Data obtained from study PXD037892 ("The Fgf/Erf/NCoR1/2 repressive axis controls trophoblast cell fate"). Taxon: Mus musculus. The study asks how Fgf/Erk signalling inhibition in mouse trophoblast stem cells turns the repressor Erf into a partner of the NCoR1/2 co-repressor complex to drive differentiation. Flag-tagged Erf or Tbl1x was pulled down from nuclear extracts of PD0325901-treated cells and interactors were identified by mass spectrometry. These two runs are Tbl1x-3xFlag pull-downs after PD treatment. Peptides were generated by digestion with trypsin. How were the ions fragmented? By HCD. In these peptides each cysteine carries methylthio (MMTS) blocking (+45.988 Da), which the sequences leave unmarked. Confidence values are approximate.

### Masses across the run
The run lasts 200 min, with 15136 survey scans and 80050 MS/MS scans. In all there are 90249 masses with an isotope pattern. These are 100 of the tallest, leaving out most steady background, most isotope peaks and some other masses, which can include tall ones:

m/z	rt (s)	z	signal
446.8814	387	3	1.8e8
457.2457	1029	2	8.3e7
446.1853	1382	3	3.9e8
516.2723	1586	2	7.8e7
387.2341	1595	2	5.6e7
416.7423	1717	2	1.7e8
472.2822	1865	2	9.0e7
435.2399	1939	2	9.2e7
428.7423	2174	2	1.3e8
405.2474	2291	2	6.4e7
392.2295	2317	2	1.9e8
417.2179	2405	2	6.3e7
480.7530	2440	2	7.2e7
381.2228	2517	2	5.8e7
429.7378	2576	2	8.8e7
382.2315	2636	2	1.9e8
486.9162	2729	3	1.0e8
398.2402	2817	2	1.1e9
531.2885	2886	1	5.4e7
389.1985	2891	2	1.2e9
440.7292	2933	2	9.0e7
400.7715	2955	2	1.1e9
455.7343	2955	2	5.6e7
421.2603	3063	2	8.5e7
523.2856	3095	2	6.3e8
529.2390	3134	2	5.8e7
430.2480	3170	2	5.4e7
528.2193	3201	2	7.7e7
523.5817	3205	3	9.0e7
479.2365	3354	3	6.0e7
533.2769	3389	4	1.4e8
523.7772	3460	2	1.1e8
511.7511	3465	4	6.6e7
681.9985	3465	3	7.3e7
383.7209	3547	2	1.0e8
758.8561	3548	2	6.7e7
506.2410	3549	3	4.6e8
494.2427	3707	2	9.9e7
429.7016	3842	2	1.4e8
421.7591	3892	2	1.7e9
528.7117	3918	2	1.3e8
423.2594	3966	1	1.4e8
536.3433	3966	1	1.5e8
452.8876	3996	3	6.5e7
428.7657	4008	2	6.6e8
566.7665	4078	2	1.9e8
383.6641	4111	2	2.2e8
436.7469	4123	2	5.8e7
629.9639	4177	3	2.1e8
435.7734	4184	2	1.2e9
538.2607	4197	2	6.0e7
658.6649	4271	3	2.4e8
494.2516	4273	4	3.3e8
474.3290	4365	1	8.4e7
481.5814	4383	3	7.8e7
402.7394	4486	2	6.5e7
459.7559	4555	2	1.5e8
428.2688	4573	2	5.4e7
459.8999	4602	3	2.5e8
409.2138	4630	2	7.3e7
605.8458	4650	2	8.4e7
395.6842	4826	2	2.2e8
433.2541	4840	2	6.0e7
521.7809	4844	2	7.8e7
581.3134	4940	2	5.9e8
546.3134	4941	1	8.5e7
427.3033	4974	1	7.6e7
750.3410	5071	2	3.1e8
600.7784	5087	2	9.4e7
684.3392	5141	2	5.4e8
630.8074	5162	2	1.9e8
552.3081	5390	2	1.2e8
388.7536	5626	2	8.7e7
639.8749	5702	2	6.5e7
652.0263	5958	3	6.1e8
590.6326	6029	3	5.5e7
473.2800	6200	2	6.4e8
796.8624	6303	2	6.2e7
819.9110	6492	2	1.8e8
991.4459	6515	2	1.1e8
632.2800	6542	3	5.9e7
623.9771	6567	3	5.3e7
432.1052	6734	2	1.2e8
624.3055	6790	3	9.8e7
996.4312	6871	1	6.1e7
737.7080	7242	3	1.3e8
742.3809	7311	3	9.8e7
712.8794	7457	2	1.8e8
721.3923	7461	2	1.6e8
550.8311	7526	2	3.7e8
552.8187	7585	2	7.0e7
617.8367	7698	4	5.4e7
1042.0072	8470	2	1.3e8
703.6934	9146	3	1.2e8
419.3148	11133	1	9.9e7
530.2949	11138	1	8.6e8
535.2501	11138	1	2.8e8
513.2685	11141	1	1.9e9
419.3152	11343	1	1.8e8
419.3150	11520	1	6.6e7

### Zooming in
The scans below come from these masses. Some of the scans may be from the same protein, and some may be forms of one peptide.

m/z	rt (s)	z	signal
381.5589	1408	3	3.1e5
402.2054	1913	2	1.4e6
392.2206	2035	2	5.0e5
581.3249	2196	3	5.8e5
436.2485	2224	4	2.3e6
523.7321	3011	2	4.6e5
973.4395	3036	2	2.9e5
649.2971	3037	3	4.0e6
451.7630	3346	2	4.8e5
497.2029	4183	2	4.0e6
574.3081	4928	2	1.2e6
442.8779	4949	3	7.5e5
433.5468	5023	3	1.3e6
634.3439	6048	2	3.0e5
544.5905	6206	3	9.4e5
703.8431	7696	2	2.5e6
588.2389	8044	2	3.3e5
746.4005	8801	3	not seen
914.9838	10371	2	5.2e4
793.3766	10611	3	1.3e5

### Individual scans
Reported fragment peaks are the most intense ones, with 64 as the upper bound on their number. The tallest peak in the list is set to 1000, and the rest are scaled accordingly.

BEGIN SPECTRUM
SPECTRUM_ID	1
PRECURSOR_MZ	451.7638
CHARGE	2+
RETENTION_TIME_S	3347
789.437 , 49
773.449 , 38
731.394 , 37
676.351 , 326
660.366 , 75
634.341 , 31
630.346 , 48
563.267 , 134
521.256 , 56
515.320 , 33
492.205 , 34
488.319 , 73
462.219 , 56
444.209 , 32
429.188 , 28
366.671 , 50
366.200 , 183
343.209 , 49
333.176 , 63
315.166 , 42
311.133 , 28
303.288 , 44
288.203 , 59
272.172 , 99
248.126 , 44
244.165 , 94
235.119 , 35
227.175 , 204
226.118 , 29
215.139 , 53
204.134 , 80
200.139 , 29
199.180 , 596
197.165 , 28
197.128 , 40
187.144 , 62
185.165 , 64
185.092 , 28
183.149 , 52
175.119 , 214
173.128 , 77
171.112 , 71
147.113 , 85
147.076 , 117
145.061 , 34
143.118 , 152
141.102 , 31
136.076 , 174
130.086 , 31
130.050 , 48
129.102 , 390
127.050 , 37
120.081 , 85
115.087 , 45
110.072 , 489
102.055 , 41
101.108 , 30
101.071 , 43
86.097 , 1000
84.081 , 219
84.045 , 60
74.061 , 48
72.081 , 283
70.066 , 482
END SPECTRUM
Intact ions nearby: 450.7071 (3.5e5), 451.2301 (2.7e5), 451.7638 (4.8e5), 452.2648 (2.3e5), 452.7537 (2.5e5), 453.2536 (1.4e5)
Candidates, best first:
  IILTEEGK (confidence 50%)
  LLLTEEGK (confidence 50%)
From: F-box only protein 24 (Fbxo24, Q9D417) (or a close relative)
Fragment assignments (first sequence): 74.061 immonium T, 84.045 immonium E-H2O, 84.081 immonium K-NH3, 86.097 immonium L/I, 101.108 immonium K, 102.055 immonium E, 129.102 y1-H2O, 130.086 y1-NH3, 147.113 y1, 199.180 a2, 204.134 y2, 227.175 b2, 315.166 y3-H2O, 333.176 y3, 444.209 y4-H2O, 462.219 y4, 563.267 y5, 676.351 y6, 789.437 y7

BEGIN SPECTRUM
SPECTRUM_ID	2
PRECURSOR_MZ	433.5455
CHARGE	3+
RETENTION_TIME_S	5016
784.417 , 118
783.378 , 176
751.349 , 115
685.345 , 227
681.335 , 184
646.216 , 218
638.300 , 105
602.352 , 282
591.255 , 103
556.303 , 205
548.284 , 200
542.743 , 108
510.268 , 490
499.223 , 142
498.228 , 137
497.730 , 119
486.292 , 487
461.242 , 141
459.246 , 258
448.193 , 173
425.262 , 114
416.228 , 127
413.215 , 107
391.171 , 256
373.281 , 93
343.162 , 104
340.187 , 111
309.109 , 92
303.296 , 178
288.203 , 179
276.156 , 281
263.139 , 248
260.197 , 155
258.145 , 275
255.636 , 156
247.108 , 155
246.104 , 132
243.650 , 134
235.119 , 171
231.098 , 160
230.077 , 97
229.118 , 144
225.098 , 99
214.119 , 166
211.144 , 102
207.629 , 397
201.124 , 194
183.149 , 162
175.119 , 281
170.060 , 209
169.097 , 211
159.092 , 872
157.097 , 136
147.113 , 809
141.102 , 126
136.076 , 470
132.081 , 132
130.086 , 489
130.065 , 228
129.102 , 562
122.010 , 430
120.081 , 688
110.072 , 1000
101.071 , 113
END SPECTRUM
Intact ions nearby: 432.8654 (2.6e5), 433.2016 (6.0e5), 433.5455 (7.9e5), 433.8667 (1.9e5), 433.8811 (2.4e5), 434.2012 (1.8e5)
Candidates, best first:
  KFASGGCDNLIK (confidence 90%)
From: Protein SEC13 homolog (Sec13, Q9D1M0)
Fragment assignments: 120.081 immonium F, 129.102 y1-H2O, 130.086 y1-NH3, 147.113 y1, 260.197 y2, 373.281 y3, 416.228 b4-H2O, 548.284 b6, 602.352 y5, 751.349 y6

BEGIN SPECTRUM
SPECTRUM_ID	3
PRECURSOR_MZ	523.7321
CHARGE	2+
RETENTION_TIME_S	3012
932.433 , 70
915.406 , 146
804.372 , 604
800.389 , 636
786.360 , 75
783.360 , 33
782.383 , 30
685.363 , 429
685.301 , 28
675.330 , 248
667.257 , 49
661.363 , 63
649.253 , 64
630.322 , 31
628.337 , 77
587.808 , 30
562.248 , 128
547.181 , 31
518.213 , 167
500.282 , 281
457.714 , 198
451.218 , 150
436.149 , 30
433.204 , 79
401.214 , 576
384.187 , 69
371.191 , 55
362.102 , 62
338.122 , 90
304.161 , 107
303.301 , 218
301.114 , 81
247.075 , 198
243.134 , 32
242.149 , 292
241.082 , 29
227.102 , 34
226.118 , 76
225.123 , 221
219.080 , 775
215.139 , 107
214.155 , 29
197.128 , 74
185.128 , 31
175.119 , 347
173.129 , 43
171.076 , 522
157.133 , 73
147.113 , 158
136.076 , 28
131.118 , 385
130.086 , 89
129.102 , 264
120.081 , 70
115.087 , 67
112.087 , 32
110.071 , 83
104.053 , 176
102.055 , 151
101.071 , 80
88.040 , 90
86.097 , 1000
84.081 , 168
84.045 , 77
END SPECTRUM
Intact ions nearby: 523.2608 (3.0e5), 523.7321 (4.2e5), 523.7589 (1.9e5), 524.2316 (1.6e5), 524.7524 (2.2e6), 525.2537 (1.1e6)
Candidates, best first:
  DMDGQVPER (confidence 99%)
From: PWWP domain-containing DNA repair factor 3A (Pwwp3a, Q6DID5)
Fragment assignments: 84.045 immonium E-H2O, 88.040 a1, 101.071 immonium Q, 102.055 immonium E, 104.053 immonium M, 112.087 immonium R-NH3, 175.119 y1, 219.080 a2, 247.075 b2, 301.114 int(DGQ), 304.161 y2, 362.102 b3, 384.187 y3-NH3, 401.214 y3, 500.282 y4, 547.181 b5, 628.337 y5, 685.363 y6, 782.383 y7-H2O, 783.360 y7-NH3, 800.389 y7

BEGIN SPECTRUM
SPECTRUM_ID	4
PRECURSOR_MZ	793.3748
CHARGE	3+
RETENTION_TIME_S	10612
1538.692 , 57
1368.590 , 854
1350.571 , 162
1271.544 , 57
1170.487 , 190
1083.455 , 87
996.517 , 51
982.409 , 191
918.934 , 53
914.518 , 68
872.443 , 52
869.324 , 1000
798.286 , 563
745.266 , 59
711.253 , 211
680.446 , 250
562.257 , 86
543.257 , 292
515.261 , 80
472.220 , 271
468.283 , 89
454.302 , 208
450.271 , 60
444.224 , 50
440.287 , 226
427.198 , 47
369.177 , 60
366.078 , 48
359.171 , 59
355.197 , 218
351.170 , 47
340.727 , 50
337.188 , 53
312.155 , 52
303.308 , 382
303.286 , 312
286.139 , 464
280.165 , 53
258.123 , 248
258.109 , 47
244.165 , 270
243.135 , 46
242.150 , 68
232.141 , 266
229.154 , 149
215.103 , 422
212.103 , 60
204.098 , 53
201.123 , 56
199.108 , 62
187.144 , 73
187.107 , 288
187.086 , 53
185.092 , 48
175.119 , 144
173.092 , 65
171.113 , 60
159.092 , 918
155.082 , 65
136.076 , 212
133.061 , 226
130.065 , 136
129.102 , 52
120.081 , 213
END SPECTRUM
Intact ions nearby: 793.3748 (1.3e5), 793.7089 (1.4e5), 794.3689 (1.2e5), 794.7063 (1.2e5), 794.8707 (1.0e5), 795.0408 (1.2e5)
Candidates, best first:
  DVAWAPSIGLPTSTIASCSQDGR (confidence 99%)
From: Protein SEC13 homolog (Sec13, Q9D1M0)
Fragment assignments: 159.092 immonium W, 171.113 int(VA), 175.119 y1, 185.092 int(PS), 187.107 a2, 199.108 int(PT), 201.123 int(SI), 215.103 b2, 232.141 y2, 258.123 int(AW), 286.139 b3, 355.197 int(PSIG), 444.224 a4, 468.283 int(PSIGL), 472.220 b4, 515.261 a5, 543.257 b5, 562.257 y5, 711.253 y6, 798.286 y7, 869.324 y8, 982.409 y9, 1083.455 y10, 1170.487 y11, 1271.544 y12, 1350.571 y13-H2O, 1368.590 y13, 1538.692 y15

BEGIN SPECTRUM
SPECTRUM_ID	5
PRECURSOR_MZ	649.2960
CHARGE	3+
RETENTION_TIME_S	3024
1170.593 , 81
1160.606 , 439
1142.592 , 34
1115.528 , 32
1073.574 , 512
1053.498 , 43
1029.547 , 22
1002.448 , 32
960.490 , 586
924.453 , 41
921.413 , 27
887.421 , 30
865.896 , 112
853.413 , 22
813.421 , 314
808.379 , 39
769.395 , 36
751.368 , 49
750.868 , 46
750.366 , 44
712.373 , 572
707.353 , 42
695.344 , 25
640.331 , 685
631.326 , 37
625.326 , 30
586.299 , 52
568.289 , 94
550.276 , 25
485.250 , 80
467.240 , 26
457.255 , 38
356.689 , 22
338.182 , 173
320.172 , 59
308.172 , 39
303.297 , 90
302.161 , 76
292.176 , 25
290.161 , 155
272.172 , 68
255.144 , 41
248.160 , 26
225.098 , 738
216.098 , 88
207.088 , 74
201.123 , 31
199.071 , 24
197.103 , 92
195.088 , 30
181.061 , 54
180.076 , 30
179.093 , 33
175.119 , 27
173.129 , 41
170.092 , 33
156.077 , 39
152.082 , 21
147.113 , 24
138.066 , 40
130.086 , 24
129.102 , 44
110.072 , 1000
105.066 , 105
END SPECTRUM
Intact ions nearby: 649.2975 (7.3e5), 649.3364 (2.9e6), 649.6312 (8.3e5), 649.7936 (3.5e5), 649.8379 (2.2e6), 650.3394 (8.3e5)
Candidates, best first:
  SQDDSGLQLDHGQESTTK (confidence 99%)
From: PWWP domain-containing DNA repair factor 3A (Pwwp3a, Q6DID5)
Fragment assignments: 110.072 immonium H, 129.102 y1-H2O, 130.086 y1-NH3, 147.113 y1, 199.071 b2-NH3, 216.098 b2, 248.160 y2, 707.353 y13++, 750.366 y7, 750.868 y14++, 751.368 y14++ iso1, 808.379 y15++, 865.896 y16++, 887.421 y8, 921.413 y17-NH3++, 1002.448 y9, 1115.528 y10
Probably co-isolated: HSIFTPQTNPR [z=2] - 175.119 y1, 225.098 b2, 272.172 y2, 338.182 b3, 485.250 b4, 586.299 b5, 712.373 y6, 813.421 y7, 960.490 y8, 1073.574 y9, 1160.606 y10

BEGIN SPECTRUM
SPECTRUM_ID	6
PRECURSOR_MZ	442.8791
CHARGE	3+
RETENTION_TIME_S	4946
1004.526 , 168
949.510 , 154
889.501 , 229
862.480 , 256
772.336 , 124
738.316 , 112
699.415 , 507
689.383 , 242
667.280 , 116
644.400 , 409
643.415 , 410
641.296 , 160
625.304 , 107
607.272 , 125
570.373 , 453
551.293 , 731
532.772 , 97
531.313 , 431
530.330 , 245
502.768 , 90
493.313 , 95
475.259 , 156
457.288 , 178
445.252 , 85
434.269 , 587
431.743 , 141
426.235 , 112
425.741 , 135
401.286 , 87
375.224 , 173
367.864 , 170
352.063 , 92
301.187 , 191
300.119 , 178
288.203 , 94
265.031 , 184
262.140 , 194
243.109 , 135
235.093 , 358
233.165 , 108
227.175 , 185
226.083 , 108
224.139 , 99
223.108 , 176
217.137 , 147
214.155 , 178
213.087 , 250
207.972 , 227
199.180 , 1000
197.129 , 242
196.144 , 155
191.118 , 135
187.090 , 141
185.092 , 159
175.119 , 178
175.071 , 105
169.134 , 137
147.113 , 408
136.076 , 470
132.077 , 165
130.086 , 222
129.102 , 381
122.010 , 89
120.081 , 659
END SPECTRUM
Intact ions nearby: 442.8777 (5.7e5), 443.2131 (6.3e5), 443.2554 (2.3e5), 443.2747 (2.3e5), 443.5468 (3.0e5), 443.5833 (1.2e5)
Candidates, best first:
  LCDSYEIRPGK (confidence 99%)
From: Heterogeneous nuclear ribonucleoprotein Q (Hnrnpr, Q8VHM5)
Fragment assignments: 129.102 y1-H2O, 130.086 y1-NH3, 136.076 immonium Y, 147.113 y1, 235.093 a2, 301.187 y3, 352.063 int(CDS), 431.743 y7++, 457.288 y4, 475.259 y8++, 532.772 y9++, 570.373 y5, 607.272 y10++, 699.415 y6, 862.480 y7, 949.510 y8

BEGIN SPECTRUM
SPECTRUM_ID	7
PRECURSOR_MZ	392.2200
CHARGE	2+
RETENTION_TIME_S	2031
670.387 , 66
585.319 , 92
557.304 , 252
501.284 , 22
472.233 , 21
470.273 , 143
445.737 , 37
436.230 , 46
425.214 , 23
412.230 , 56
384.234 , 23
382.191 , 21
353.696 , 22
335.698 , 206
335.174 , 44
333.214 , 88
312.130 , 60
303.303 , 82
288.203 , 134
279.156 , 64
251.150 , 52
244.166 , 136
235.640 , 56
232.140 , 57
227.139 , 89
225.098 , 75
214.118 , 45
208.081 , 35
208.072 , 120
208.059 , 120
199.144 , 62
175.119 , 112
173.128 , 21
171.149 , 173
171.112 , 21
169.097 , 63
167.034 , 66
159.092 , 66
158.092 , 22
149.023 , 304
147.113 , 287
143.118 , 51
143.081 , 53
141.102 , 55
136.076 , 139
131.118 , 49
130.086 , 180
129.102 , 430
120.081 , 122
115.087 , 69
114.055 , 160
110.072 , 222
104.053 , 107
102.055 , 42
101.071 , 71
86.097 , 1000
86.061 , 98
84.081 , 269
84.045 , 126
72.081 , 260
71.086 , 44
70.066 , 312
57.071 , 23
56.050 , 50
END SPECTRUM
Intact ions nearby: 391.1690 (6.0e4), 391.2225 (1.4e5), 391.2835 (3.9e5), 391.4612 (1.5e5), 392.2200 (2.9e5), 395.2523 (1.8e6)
Candidates, best first:
  (ac)-ALSHSVK (confidence 98%)
From: U7 snRNA-associated Sm-like protein LSm10 (Lsm10, Q8QZX5)
Fragment assignments: 72.081 immonium V, 84.081 immonium K-NH3, 86.061 a1, 86.097 immonium L/I, 110.072 immonium H, 114.055 b1, 129.102 y1-H2O, 130.086 y1-NH3, 147.113 y1, 199.144 a2, 225.098 int(SH), 227.139 b2, 235.640 y4++, 279.156 y5++, 312.130 int(SHS), 333.214 y3, 335.698 y6++, 425.214 int(LSHS), 470.273 y4, 557.304 y5, 670.387 y6

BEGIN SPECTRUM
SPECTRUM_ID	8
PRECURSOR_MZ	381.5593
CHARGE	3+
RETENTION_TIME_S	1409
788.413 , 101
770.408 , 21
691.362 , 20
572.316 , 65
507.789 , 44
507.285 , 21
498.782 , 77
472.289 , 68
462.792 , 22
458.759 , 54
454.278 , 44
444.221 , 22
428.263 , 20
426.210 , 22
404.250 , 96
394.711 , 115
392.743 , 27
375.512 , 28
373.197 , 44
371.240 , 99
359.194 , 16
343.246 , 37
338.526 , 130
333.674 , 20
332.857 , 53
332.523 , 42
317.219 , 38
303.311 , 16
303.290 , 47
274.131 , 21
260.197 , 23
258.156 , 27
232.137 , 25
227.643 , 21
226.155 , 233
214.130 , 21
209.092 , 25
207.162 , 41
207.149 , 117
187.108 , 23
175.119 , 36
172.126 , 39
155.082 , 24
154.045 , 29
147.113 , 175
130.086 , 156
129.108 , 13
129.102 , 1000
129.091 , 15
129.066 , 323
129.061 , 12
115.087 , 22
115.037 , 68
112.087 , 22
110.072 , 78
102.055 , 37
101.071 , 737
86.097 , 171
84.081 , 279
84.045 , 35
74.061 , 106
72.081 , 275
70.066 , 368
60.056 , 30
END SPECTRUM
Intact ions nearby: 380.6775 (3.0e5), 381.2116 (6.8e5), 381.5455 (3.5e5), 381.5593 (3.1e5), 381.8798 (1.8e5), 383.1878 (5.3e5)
Candidates, best first:
  RTITVGRPDK (confidence 99%)
From: Splicing factor, arginine/serine-rich 19 (Scaf1, Q5U4C3)
Fragment assignments: 70.066 immonium P, 72.081 immonium V, 74.061 y1++, 84.081 immonium K-NH3, 86.097 immonium L/I, 112.087 immonium R-NH3, 129.102 y1-H2O, 130.086 y1-NH3, 147.113 y1, 227.643 b4-H2O++, 258.156 b2, 343.246 a3, 359.194 y3, 371.240 b3, 392.743 b7++, 426.210 int(GRPD), 454.278 b4-H2O, 472.289 b4, 498.782 b9++, 572.316 y5
Probably co-isolated: GAPKPGTESGLK [z=3] - 129.066 b2, 260.197 y2, 317.219 y3, 404.250 y4, 691.362 y7, 788.413 y8

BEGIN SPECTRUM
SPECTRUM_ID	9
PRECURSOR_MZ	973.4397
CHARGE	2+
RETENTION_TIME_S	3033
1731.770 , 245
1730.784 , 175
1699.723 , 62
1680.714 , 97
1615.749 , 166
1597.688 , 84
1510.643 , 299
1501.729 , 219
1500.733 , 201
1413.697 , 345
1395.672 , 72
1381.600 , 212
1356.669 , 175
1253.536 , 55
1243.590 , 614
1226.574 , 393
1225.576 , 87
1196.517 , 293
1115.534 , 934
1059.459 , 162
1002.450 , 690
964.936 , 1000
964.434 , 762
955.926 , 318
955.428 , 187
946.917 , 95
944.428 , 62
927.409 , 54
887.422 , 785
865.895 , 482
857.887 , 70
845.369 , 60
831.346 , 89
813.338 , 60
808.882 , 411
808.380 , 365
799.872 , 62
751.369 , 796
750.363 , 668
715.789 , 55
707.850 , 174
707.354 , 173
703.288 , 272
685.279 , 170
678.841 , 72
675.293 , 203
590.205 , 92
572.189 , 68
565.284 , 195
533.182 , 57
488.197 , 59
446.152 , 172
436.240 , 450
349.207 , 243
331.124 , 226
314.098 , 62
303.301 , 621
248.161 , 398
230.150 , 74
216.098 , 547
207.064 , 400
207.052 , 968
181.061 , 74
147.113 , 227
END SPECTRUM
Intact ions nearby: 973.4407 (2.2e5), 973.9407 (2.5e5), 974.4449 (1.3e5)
The same neutral mass as scan 5, at another charge and at about the same time. Shared peaks include that scan's y2, y7, y8, y9, y10, y13++, y15++ and y16++.
Candidates, best first:
  SQDDSGLQLDHGQESTTK (confidence 99%)
From: PWWP domain-containing DNA repair factor 3A (Pwwp3a, Q6DID5)
Fragment assignments: 147.113 y1, 216.098 b2, 230.150 y2-H2O, 248.161 y2, 314.098 b3-NH3, 331.124 b3, 349.207 y3, 436.240 y4, 446.152 b4, 533.182 b5, 565.284 y5, 572.189 b6-H2O, 590.205 b6, 675.293 a7, 678.841 y12++, 685.279 b7-H2O, 703.288 b7, 707.354 y13++, 707.850 y13++ iso1, 750.363 y7, 799.872 y15-NH3++, 808.380 y15++, 808.882 y15++ iso1, 813.338 b8-H2O, 831.346 b8, 865.895 y16++, 887.422 y8, 927.409 b9-NH3, 944.428 b9, 964.434 precursor-H2O++, 964.936 precursor-H2O++ iso1, 1002.450 y9, 1059.459 b10, 1115.534 y10, 1196.517 b11, 1225.576 y11-H2O, 1226.574 y11-NH3, 1243.590 y11, 1253.536 b12, 1356.669 y12, 1381.600 b13, 1413.697 y13, 1500.733 y14, 1501.729 y14 iso1, 1510.643 b14, 1615.749 y15, 1680.714 b16-H2O, 1730.784 y16

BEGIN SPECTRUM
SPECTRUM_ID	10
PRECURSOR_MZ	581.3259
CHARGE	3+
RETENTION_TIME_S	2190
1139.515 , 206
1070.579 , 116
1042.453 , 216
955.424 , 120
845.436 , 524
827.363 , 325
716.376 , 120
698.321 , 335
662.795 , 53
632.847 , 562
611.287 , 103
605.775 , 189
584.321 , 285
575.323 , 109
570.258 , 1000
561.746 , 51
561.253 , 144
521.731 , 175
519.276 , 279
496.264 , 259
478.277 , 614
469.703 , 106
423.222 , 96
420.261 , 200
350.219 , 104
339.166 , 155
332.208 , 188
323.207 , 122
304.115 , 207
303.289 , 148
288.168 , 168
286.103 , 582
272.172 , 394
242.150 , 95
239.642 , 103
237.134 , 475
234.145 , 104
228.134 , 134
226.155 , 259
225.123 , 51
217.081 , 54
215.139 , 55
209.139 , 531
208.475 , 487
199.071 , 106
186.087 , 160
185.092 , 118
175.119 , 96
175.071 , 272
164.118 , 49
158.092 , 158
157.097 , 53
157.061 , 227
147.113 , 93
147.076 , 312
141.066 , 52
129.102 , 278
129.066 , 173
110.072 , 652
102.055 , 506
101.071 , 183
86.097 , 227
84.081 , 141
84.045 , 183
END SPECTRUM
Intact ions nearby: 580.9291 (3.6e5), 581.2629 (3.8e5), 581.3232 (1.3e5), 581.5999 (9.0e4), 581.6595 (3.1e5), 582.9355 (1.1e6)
Candidates, best first:
  HVLQPPPKPTQPTSSK (confidence 99%)
From: Integrator complex subunit 9 (Ints9, Q8K114)
Fragment assignments: 84.045 immonium Q-NH3, 84.081 immonium K-NH3, 86.097 immonium L/I, 101.071 immonium Q, 110.072 immonium H, 129.102 y1-H2O, 147.113 y1, 209.139 a2, 234.145 y2, 237.134 b2, 239.642 b4++, 288.168 b5++, 323.207 int(PPK), 332.208 b3-H2O, 350.219 b3, 420.261 int(PPPK), 423.222 y8++, 478.277 b4, 519.276 y5, 584.321 y11++, 632.847 y12++, 845.436 y8, 1070.579 y10

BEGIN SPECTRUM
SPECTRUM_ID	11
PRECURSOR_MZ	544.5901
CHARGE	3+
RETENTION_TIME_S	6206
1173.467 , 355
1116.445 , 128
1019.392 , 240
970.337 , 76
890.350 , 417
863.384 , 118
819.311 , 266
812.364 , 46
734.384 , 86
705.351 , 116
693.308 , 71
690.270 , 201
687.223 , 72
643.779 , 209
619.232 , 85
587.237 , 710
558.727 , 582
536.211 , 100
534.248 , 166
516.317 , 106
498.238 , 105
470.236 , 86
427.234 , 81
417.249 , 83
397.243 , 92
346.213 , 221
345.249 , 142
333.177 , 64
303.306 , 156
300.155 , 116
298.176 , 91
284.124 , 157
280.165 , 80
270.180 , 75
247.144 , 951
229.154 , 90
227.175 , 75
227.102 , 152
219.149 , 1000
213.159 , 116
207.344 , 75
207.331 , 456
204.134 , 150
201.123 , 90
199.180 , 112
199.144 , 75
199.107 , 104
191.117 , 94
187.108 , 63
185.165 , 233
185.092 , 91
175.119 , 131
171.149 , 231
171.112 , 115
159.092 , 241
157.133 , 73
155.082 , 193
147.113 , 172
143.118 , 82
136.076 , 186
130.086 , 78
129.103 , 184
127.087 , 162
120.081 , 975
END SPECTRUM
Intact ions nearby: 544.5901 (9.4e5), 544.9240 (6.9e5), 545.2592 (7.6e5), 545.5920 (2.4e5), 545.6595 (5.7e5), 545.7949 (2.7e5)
Candidates, best first:
  VFVLGPEAEACHEGK (confidence 99%)
From: Splicing factor, arginine/serine-rich 19 (Scaf1, Q5U4C3)
Fragment assignments: 120.081 immonium F, 127.087 int(GP-CO), 129.103 y1-H2O, 130.086 y1-NH3, 143.118 int(LG-CO), 147.113 y1, 155.082 int(GP), 171.112 int(LG), 185.165 int(VL-CO), 187.108 y2-NH3, 199.107 int(PE-CO), 204.134 y2, 213.159 int(VL), 219.149 a2, 227.102 int(PE), 247.144 b2, 270.180 int(VLG), 284.124 int(GPE), 333.177 y3, 346.213 b3, 417.249 int(FVLG), 470.236 y4, 516.317 b5, 558.727 y10++, 587.237 y11++, 619.232 y5, 643.779 y12++, 690.270 y6, 693.308 y13++, 819.311 y7, 890.350 y8, 1019.392 y9, 1116.445 y10, 1173.467 y11

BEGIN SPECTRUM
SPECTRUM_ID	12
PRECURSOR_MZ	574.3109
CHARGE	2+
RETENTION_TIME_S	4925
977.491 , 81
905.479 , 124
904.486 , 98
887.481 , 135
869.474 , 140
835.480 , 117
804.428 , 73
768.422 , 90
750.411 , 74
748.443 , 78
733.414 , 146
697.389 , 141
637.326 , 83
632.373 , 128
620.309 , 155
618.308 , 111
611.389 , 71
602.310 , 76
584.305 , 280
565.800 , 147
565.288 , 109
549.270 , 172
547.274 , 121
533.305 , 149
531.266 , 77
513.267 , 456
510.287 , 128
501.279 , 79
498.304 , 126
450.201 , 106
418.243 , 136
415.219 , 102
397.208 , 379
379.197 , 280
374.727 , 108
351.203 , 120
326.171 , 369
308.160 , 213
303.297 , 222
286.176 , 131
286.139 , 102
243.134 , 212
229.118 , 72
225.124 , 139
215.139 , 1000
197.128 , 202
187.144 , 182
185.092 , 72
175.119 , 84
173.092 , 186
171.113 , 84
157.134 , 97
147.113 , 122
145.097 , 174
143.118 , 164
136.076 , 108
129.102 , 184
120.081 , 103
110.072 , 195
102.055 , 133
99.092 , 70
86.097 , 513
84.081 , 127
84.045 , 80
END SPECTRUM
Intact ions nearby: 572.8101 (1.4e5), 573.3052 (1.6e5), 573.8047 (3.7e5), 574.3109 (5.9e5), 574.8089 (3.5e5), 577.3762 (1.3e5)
Candidates, best first: unknown

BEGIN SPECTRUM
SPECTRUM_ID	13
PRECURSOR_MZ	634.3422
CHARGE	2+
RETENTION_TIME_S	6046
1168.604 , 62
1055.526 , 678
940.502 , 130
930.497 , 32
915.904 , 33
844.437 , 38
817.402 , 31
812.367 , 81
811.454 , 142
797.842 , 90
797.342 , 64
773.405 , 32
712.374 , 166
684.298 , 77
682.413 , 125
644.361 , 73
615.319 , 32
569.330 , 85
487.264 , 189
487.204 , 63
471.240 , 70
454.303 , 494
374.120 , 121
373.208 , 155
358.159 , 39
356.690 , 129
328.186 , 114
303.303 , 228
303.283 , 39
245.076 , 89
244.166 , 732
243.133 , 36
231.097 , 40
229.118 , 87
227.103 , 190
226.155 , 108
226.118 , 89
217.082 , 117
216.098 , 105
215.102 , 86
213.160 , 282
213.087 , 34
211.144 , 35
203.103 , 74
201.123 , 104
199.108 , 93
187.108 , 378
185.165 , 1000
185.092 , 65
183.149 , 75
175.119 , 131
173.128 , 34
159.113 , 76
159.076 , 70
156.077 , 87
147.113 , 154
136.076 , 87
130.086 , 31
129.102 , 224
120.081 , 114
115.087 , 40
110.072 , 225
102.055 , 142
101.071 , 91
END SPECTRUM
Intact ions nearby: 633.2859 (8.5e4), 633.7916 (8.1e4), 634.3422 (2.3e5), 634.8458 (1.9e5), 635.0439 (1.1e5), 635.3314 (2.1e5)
Candidates, best first:
  VIDEEIDPIPK (confidence 99%)
From: Integrator complex subunit 14 (Ints14, Q8R3P6)
Fragment assignments: 102.055 immonium E, 129.102 y1-H2O, 130.086 y1-NH3, 147.113 y1, 183.149 int(PI-CO), 185.092 int(DP-CO), 185.165 a2, 201.123 int(ID-CO), 211.144 int(PI), 213.087 int(DP), 213.160 b2, 217.082 int(DE-CO), 226.155 y2-H2O, 229.118 int(ID), 243.133 int(EI), 244.166 y2, 245.076 int(DE), 328.186 b3, 358.159 int(IDE), 374.120 int(DEE), 454.303 y4, 487.204 int(IDEE), 569.330 y5, 682.413 y6, 811.454 y7, 940.502 y8, 1055.526 y9, 1168.604 y10

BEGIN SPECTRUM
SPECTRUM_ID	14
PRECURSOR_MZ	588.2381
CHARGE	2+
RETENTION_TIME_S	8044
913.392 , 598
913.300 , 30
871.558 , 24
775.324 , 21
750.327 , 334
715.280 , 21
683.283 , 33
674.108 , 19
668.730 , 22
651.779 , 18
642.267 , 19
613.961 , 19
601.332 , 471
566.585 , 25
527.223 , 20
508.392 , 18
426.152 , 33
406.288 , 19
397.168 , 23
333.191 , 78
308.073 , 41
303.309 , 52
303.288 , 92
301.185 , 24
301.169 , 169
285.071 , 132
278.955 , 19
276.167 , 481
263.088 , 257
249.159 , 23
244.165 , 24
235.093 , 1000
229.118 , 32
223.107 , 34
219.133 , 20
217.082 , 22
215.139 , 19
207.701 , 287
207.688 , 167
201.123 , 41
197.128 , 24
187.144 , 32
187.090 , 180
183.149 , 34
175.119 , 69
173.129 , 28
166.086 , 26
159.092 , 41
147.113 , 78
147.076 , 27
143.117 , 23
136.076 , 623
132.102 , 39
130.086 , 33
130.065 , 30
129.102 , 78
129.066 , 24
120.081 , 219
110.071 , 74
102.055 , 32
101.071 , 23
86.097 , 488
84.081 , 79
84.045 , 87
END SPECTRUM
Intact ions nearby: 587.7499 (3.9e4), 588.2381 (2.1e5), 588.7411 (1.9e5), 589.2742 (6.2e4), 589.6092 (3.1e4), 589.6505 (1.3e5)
Candidates, best first:
  CIYCPIDTR (confidence 90%)
From: Integrator complex subunit 9 (Ints9, Q8K114)
Fragment assignments: 86.097 immonium L/I, 136.076 immonium Y, 175.119 y1, 201.123 int(ID-CO), 217.082 int(DT), 229.118 int(ID), 235.093 a2, 263.088 b2, 276.167 y2, 301.169 y5++, 426.152 b3, 601.332 y5, 750.327 y6, 913.392 y7

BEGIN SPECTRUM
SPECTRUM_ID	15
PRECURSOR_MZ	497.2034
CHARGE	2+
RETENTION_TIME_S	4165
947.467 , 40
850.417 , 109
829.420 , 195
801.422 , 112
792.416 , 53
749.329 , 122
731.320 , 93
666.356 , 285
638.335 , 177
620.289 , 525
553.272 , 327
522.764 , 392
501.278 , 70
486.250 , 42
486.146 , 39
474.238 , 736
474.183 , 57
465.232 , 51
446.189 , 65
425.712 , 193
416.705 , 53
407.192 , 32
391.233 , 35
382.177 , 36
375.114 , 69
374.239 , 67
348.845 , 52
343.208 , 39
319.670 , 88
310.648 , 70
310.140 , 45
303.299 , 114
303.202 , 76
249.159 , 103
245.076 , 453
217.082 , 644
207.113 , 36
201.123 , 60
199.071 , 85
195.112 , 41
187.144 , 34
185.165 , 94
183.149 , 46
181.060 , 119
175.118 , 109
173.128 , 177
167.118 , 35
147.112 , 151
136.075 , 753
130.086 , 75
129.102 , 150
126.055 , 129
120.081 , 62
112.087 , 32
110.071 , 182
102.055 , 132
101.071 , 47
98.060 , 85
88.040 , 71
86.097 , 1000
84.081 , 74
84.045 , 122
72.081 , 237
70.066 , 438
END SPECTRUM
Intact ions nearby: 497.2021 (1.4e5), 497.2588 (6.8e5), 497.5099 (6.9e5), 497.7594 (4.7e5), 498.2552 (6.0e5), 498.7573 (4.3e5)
Candidates, best first:
  DEEPCAGVK (confidence 98%)
From: PWWP domain-containing DNA repair factor 3A (Pwwp3a, Q6DID5)
Fragment assignments: 70.066 immonium P, 72.081 immonium V, 84.045 immonium E-H2O, 84.081 immonium K-NH3, 88.040 a1, 102.055 immonium E, 129.102 y1-H2O, 130.086 y1-NH3, 147.112 y1, 217.082 a2, 245.076 b2, 303.202 y3, 310.648 y6++, 374.239 y4, 375.114 int(PCAG), 474.183 int(PCAGV), 620.289 y6, 731.320 y7-H2O, 749.329 y7
Probably co-isolated: RPPSDLYLPPPDHGTPAR [z=4] - 175.118 y1, 343.208 y3, 501.278 y5, 553.272 b5, 638.335 y6, 666.356 b6, 829.420 b7, 850.417 y8, 947.467 y9

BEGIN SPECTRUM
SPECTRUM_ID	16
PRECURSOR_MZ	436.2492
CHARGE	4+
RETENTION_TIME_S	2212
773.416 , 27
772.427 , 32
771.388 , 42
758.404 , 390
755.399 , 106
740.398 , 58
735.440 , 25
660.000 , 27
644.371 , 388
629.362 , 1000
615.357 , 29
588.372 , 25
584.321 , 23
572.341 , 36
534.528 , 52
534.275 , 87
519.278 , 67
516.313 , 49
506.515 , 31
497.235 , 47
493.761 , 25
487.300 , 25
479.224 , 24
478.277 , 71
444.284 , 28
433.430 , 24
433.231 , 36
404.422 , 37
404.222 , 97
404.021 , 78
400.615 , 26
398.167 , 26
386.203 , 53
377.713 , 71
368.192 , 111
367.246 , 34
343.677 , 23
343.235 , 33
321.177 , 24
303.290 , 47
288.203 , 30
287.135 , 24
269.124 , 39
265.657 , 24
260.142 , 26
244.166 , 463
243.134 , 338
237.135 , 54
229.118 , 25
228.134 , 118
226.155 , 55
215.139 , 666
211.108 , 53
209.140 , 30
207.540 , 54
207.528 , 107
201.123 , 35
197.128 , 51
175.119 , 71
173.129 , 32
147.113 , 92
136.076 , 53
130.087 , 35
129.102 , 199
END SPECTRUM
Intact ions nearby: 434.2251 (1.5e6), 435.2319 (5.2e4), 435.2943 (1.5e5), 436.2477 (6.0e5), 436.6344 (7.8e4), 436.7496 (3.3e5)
Same neutral mass as scan 10, in a different charge state and at about the same time. Recurring here: scan 10's b2, b4, y1, y5 and y11++.
Candidates, best first:
  HVLQPPPKPTQPTSSK (confidence 85%)
  none of these (confidence 15%)
From: Integrator complex subunit 9 (Ints9, Q8K114)
Fragment assignments: 129.102 y1-H2O, 130.087 y1-NH3, 147.113 y1, 209.140 a2, 237.135 b2, 260.142 y5++, 321.177 y3, 478.277 b4, 519.278 y5, 584.321 y11++

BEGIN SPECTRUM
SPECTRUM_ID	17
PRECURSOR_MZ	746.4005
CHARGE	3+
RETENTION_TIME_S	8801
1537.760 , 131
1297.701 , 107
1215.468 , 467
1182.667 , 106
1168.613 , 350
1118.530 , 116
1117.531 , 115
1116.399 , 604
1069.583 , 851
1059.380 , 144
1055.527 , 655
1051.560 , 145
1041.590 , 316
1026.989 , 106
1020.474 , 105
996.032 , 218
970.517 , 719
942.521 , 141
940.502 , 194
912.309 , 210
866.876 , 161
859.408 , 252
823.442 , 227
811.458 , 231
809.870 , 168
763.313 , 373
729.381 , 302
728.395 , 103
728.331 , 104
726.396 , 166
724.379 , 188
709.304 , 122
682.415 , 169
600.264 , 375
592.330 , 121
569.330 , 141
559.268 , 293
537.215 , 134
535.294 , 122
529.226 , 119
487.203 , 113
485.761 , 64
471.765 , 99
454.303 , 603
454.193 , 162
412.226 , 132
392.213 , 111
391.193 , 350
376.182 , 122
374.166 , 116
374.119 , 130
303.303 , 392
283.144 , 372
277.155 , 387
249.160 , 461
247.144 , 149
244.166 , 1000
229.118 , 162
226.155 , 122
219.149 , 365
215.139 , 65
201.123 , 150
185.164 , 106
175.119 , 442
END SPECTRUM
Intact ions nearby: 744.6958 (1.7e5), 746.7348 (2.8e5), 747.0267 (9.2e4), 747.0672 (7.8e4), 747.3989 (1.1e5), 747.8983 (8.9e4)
Compared with scan 13, the neutral mass is about 969.51 Da heavier. Shared peaks include that scan's y2, y4, y5, y6, y7, y8, y9 and y10. Moved by the same mass: that scan's b2 to 1182.667 (b10 here), b3 to 1297.701 (b11 here).
Candidates, best first:
  VFPRPEPFVIDEEIDPIPK (confidence 99%)
From: Integrator complex subunit 14 (Ints14, Q8R3P6)
Fragment assignments: 201.123 int(ID-CO), 219.149 a2, 226.155 y2-H2O, 229.118 int(ID), 244.166 y2, 247.144 b2, 374.119 int(DEE), 412.226 b7++, 454.303 y4, 485.761 b8++, 487.203 int(IDEE), 535.294 b9++, 569.330 y5, 682.415 y6, 724.379 int(PRPEPF), 726.396 b6, 811.458 y7, 823.442 b7, 940.502 y8, 942.521 a8, 970.517 b8, 996.032 y17++, 1041.590 a9, 1055.527 y9, 1069.583 b9, 1168.613 y10, 1182.667 b10, 1297.701 b11, 1537.760 b13-H2O

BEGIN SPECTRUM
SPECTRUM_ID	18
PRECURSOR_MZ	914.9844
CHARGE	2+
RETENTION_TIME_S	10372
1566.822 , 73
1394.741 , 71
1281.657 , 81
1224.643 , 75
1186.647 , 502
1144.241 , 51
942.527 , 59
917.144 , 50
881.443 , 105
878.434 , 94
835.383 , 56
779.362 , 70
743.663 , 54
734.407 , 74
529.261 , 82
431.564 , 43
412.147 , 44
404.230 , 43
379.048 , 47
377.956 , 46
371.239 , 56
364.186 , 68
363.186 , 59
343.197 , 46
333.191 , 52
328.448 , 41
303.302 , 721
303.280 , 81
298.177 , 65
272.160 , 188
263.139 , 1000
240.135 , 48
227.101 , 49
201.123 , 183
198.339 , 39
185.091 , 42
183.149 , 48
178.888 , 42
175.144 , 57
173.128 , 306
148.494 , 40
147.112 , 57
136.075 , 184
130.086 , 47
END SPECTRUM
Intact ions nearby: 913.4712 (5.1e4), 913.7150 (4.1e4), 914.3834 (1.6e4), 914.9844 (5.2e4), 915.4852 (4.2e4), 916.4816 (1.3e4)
Candidates, best first: unidentified

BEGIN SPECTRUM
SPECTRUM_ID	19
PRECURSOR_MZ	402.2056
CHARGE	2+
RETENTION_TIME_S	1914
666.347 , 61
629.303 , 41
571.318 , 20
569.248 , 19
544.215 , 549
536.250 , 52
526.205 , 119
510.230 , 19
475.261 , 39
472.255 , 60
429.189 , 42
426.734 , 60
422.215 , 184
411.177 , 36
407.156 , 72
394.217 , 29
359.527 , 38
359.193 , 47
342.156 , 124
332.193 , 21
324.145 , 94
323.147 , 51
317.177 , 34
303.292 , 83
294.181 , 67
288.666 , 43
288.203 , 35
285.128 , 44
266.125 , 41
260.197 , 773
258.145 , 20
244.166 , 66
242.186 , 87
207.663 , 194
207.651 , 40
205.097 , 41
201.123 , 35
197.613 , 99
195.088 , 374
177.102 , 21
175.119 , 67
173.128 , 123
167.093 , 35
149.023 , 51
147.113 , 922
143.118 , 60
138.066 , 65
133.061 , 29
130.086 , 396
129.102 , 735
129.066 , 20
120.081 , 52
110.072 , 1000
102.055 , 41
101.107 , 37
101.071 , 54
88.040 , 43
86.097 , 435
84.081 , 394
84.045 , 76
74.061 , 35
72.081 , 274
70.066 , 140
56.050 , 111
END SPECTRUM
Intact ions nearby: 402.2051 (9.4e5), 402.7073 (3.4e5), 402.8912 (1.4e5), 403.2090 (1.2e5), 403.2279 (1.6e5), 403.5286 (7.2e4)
Candidates, best first:
  HGFSDIK (confidence 99%)
From: Integrator complex subunit 9 (Ints9, Q8K114)
Fragment assignments: 84.081 immonium K-NH3, 86.097 immonium L/I, 88.040 immonium D, 101.107 immonium K, 110.072 immonium H, 120.081 immonium F, 129.102 y1-H2O, 130.086 y1-NH3, 147.113 y1, 167.093 a2, 177.102 int(GF-CO), 195.088 b2, 205.097 int(GF), 242.186 y2-H2O, 260.197 y2, 324.145 b3-H2O, 342.156 b3, 407.156 int(GFSD), 411.177 b4-H2O, 429.189 b4, 526.205 b5-H2O, 544.215 b5, 666.347 y6

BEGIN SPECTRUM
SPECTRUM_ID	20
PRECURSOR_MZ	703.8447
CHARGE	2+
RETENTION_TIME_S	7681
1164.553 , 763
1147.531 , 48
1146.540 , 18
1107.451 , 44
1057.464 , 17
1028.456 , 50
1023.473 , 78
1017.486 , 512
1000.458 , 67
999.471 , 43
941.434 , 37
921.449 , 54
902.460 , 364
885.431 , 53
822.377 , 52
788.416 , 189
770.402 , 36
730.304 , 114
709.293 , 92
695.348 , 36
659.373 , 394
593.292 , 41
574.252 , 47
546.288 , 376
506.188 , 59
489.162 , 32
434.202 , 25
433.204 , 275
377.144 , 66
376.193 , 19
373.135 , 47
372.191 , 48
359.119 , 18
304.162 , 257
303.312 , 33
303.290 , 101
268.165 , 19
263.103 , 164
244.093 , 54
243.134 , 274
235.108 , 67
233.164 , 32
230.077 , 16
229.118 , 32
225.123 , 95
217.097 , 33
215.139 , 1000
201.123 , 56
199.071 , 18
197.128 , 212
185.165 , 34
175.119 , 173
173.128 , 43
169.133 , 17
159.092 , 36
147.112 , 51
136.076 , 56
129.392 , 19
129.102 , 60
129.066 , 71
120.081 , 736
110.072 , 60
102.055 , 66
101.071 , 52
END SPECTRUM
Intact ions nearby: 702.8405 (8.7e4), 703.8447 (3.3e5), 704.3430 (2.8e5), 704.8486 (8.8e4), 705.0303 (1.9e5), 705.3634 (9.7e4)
Candidates, best first:
  EIFDNELLEER (confidence 99%)
From: PWWP domain-containing DNA repair factor 3A (Pwwp3a, Q6DID5)
Fragment assignments: 102.055 a1, 120.081 immonium F, 175.119 y1, 215.139 a2, 225.123 b2-H2O, 230.077 int(DN), 235.108 int(FD-CO), 243.134 b2, 244.093 int(NE), 263.103 int(FD), 304.162 y2, 359.119 int(DNE), 372.191 b3-H2O, 377.144 int(FDN), 433.204 y3, 506.188 int(FDNE), 546.288 y4, 659.373 y5, 730.304 b6-H2O, 770.402 y6-H2O, 788.416 y6, 885.431 y7-NH3, 902.460 y7, 999.471 y8-H2O, 1000.458 y8-NH3, 1017.486 y8, 1146.540 y9-H2O, 1147.531 y9-NH3, 1164.553 y9

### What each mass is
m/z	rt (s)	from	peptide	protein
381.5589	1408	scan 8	RTITVGRPDK	Scaf1
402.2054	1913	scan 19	HGFSDIK	Ints9
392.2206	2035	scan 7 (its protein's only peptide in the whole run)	(ac)-ALSHSVK	Lsm10 (rests on one peptide)
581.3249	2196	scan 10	HVLQPPPKPTQPTSSK	Ints9
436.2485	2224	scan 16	HVLQPPPKPTQPTSSK	Ints9
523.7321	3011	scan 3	DMDGQVPER	Pwwp3a
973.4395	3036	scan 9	SQDDSGLQLDHGQESTTK	Pwwp3a
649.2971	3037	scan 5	SQDDSGLQLDHGQESTTK	Pwwp3a
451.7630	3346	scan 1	IILTEEGK (I or L uncertain)	Fbxo24 (or a close relative)
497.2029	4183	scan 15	DEEPCAGVK	Pwwp3a
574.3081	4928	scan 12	unknown	-
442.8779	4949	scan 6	LCDSYEIRPGK	Hnrnpr
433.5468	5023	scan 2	KFASGGCDNLIK	Sec13
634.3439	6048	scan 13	VIDEEIDPIPK	Ints14
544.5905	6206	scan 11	VFVLGPEAEACHEGK	Scaf1
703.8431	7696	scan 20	EIFDNELLEER	Pwwp3a
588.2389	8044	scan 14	CIYCPIDTR	Ints9
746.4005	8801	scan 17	VFPRPEPFVIDEEIDPIPK	Ints14
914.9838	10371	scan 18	unknown	-
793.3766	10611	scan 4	DVAWAPSIGLPTSTIASCSQDGR	Sec13

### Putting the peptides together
- Scans 2 and 4: 2 peptides of Protein SEC13 homolog (Sec13, Q9D1M0). These scans cover residues 181-192 and 217-239 of its 322 residues.
- Scans 3, 5, 9, 15 and 20: 4 peptides of PWWP domain-containing DNA repair factor 3A (Pwwp3a, Q6DID5). These scans cover residues 193-210, 260-268, 610-618 and 667-677 of its 682 residues.
- Scans 8 and 11: 2 peptides of Splicing factor, arginine/serine-rich 19 (Scaf1, Q5U4C3). These scans cover residues 345-359 and 660-669 of its 1256 residues.
- Scans 10, 14, 16 and 19: 3 peptides of Integrator complex subunit 9 (Ints9, Q8K114). These scans cover residues 443-451, 551-566 and 601-607 of its 658 residues.
- Scans 13 and 17: 2 peptides of Integrator complex subunit 14 (Ints14, Q8R3P6). These scans cover residues 227-245 of its 515 residues.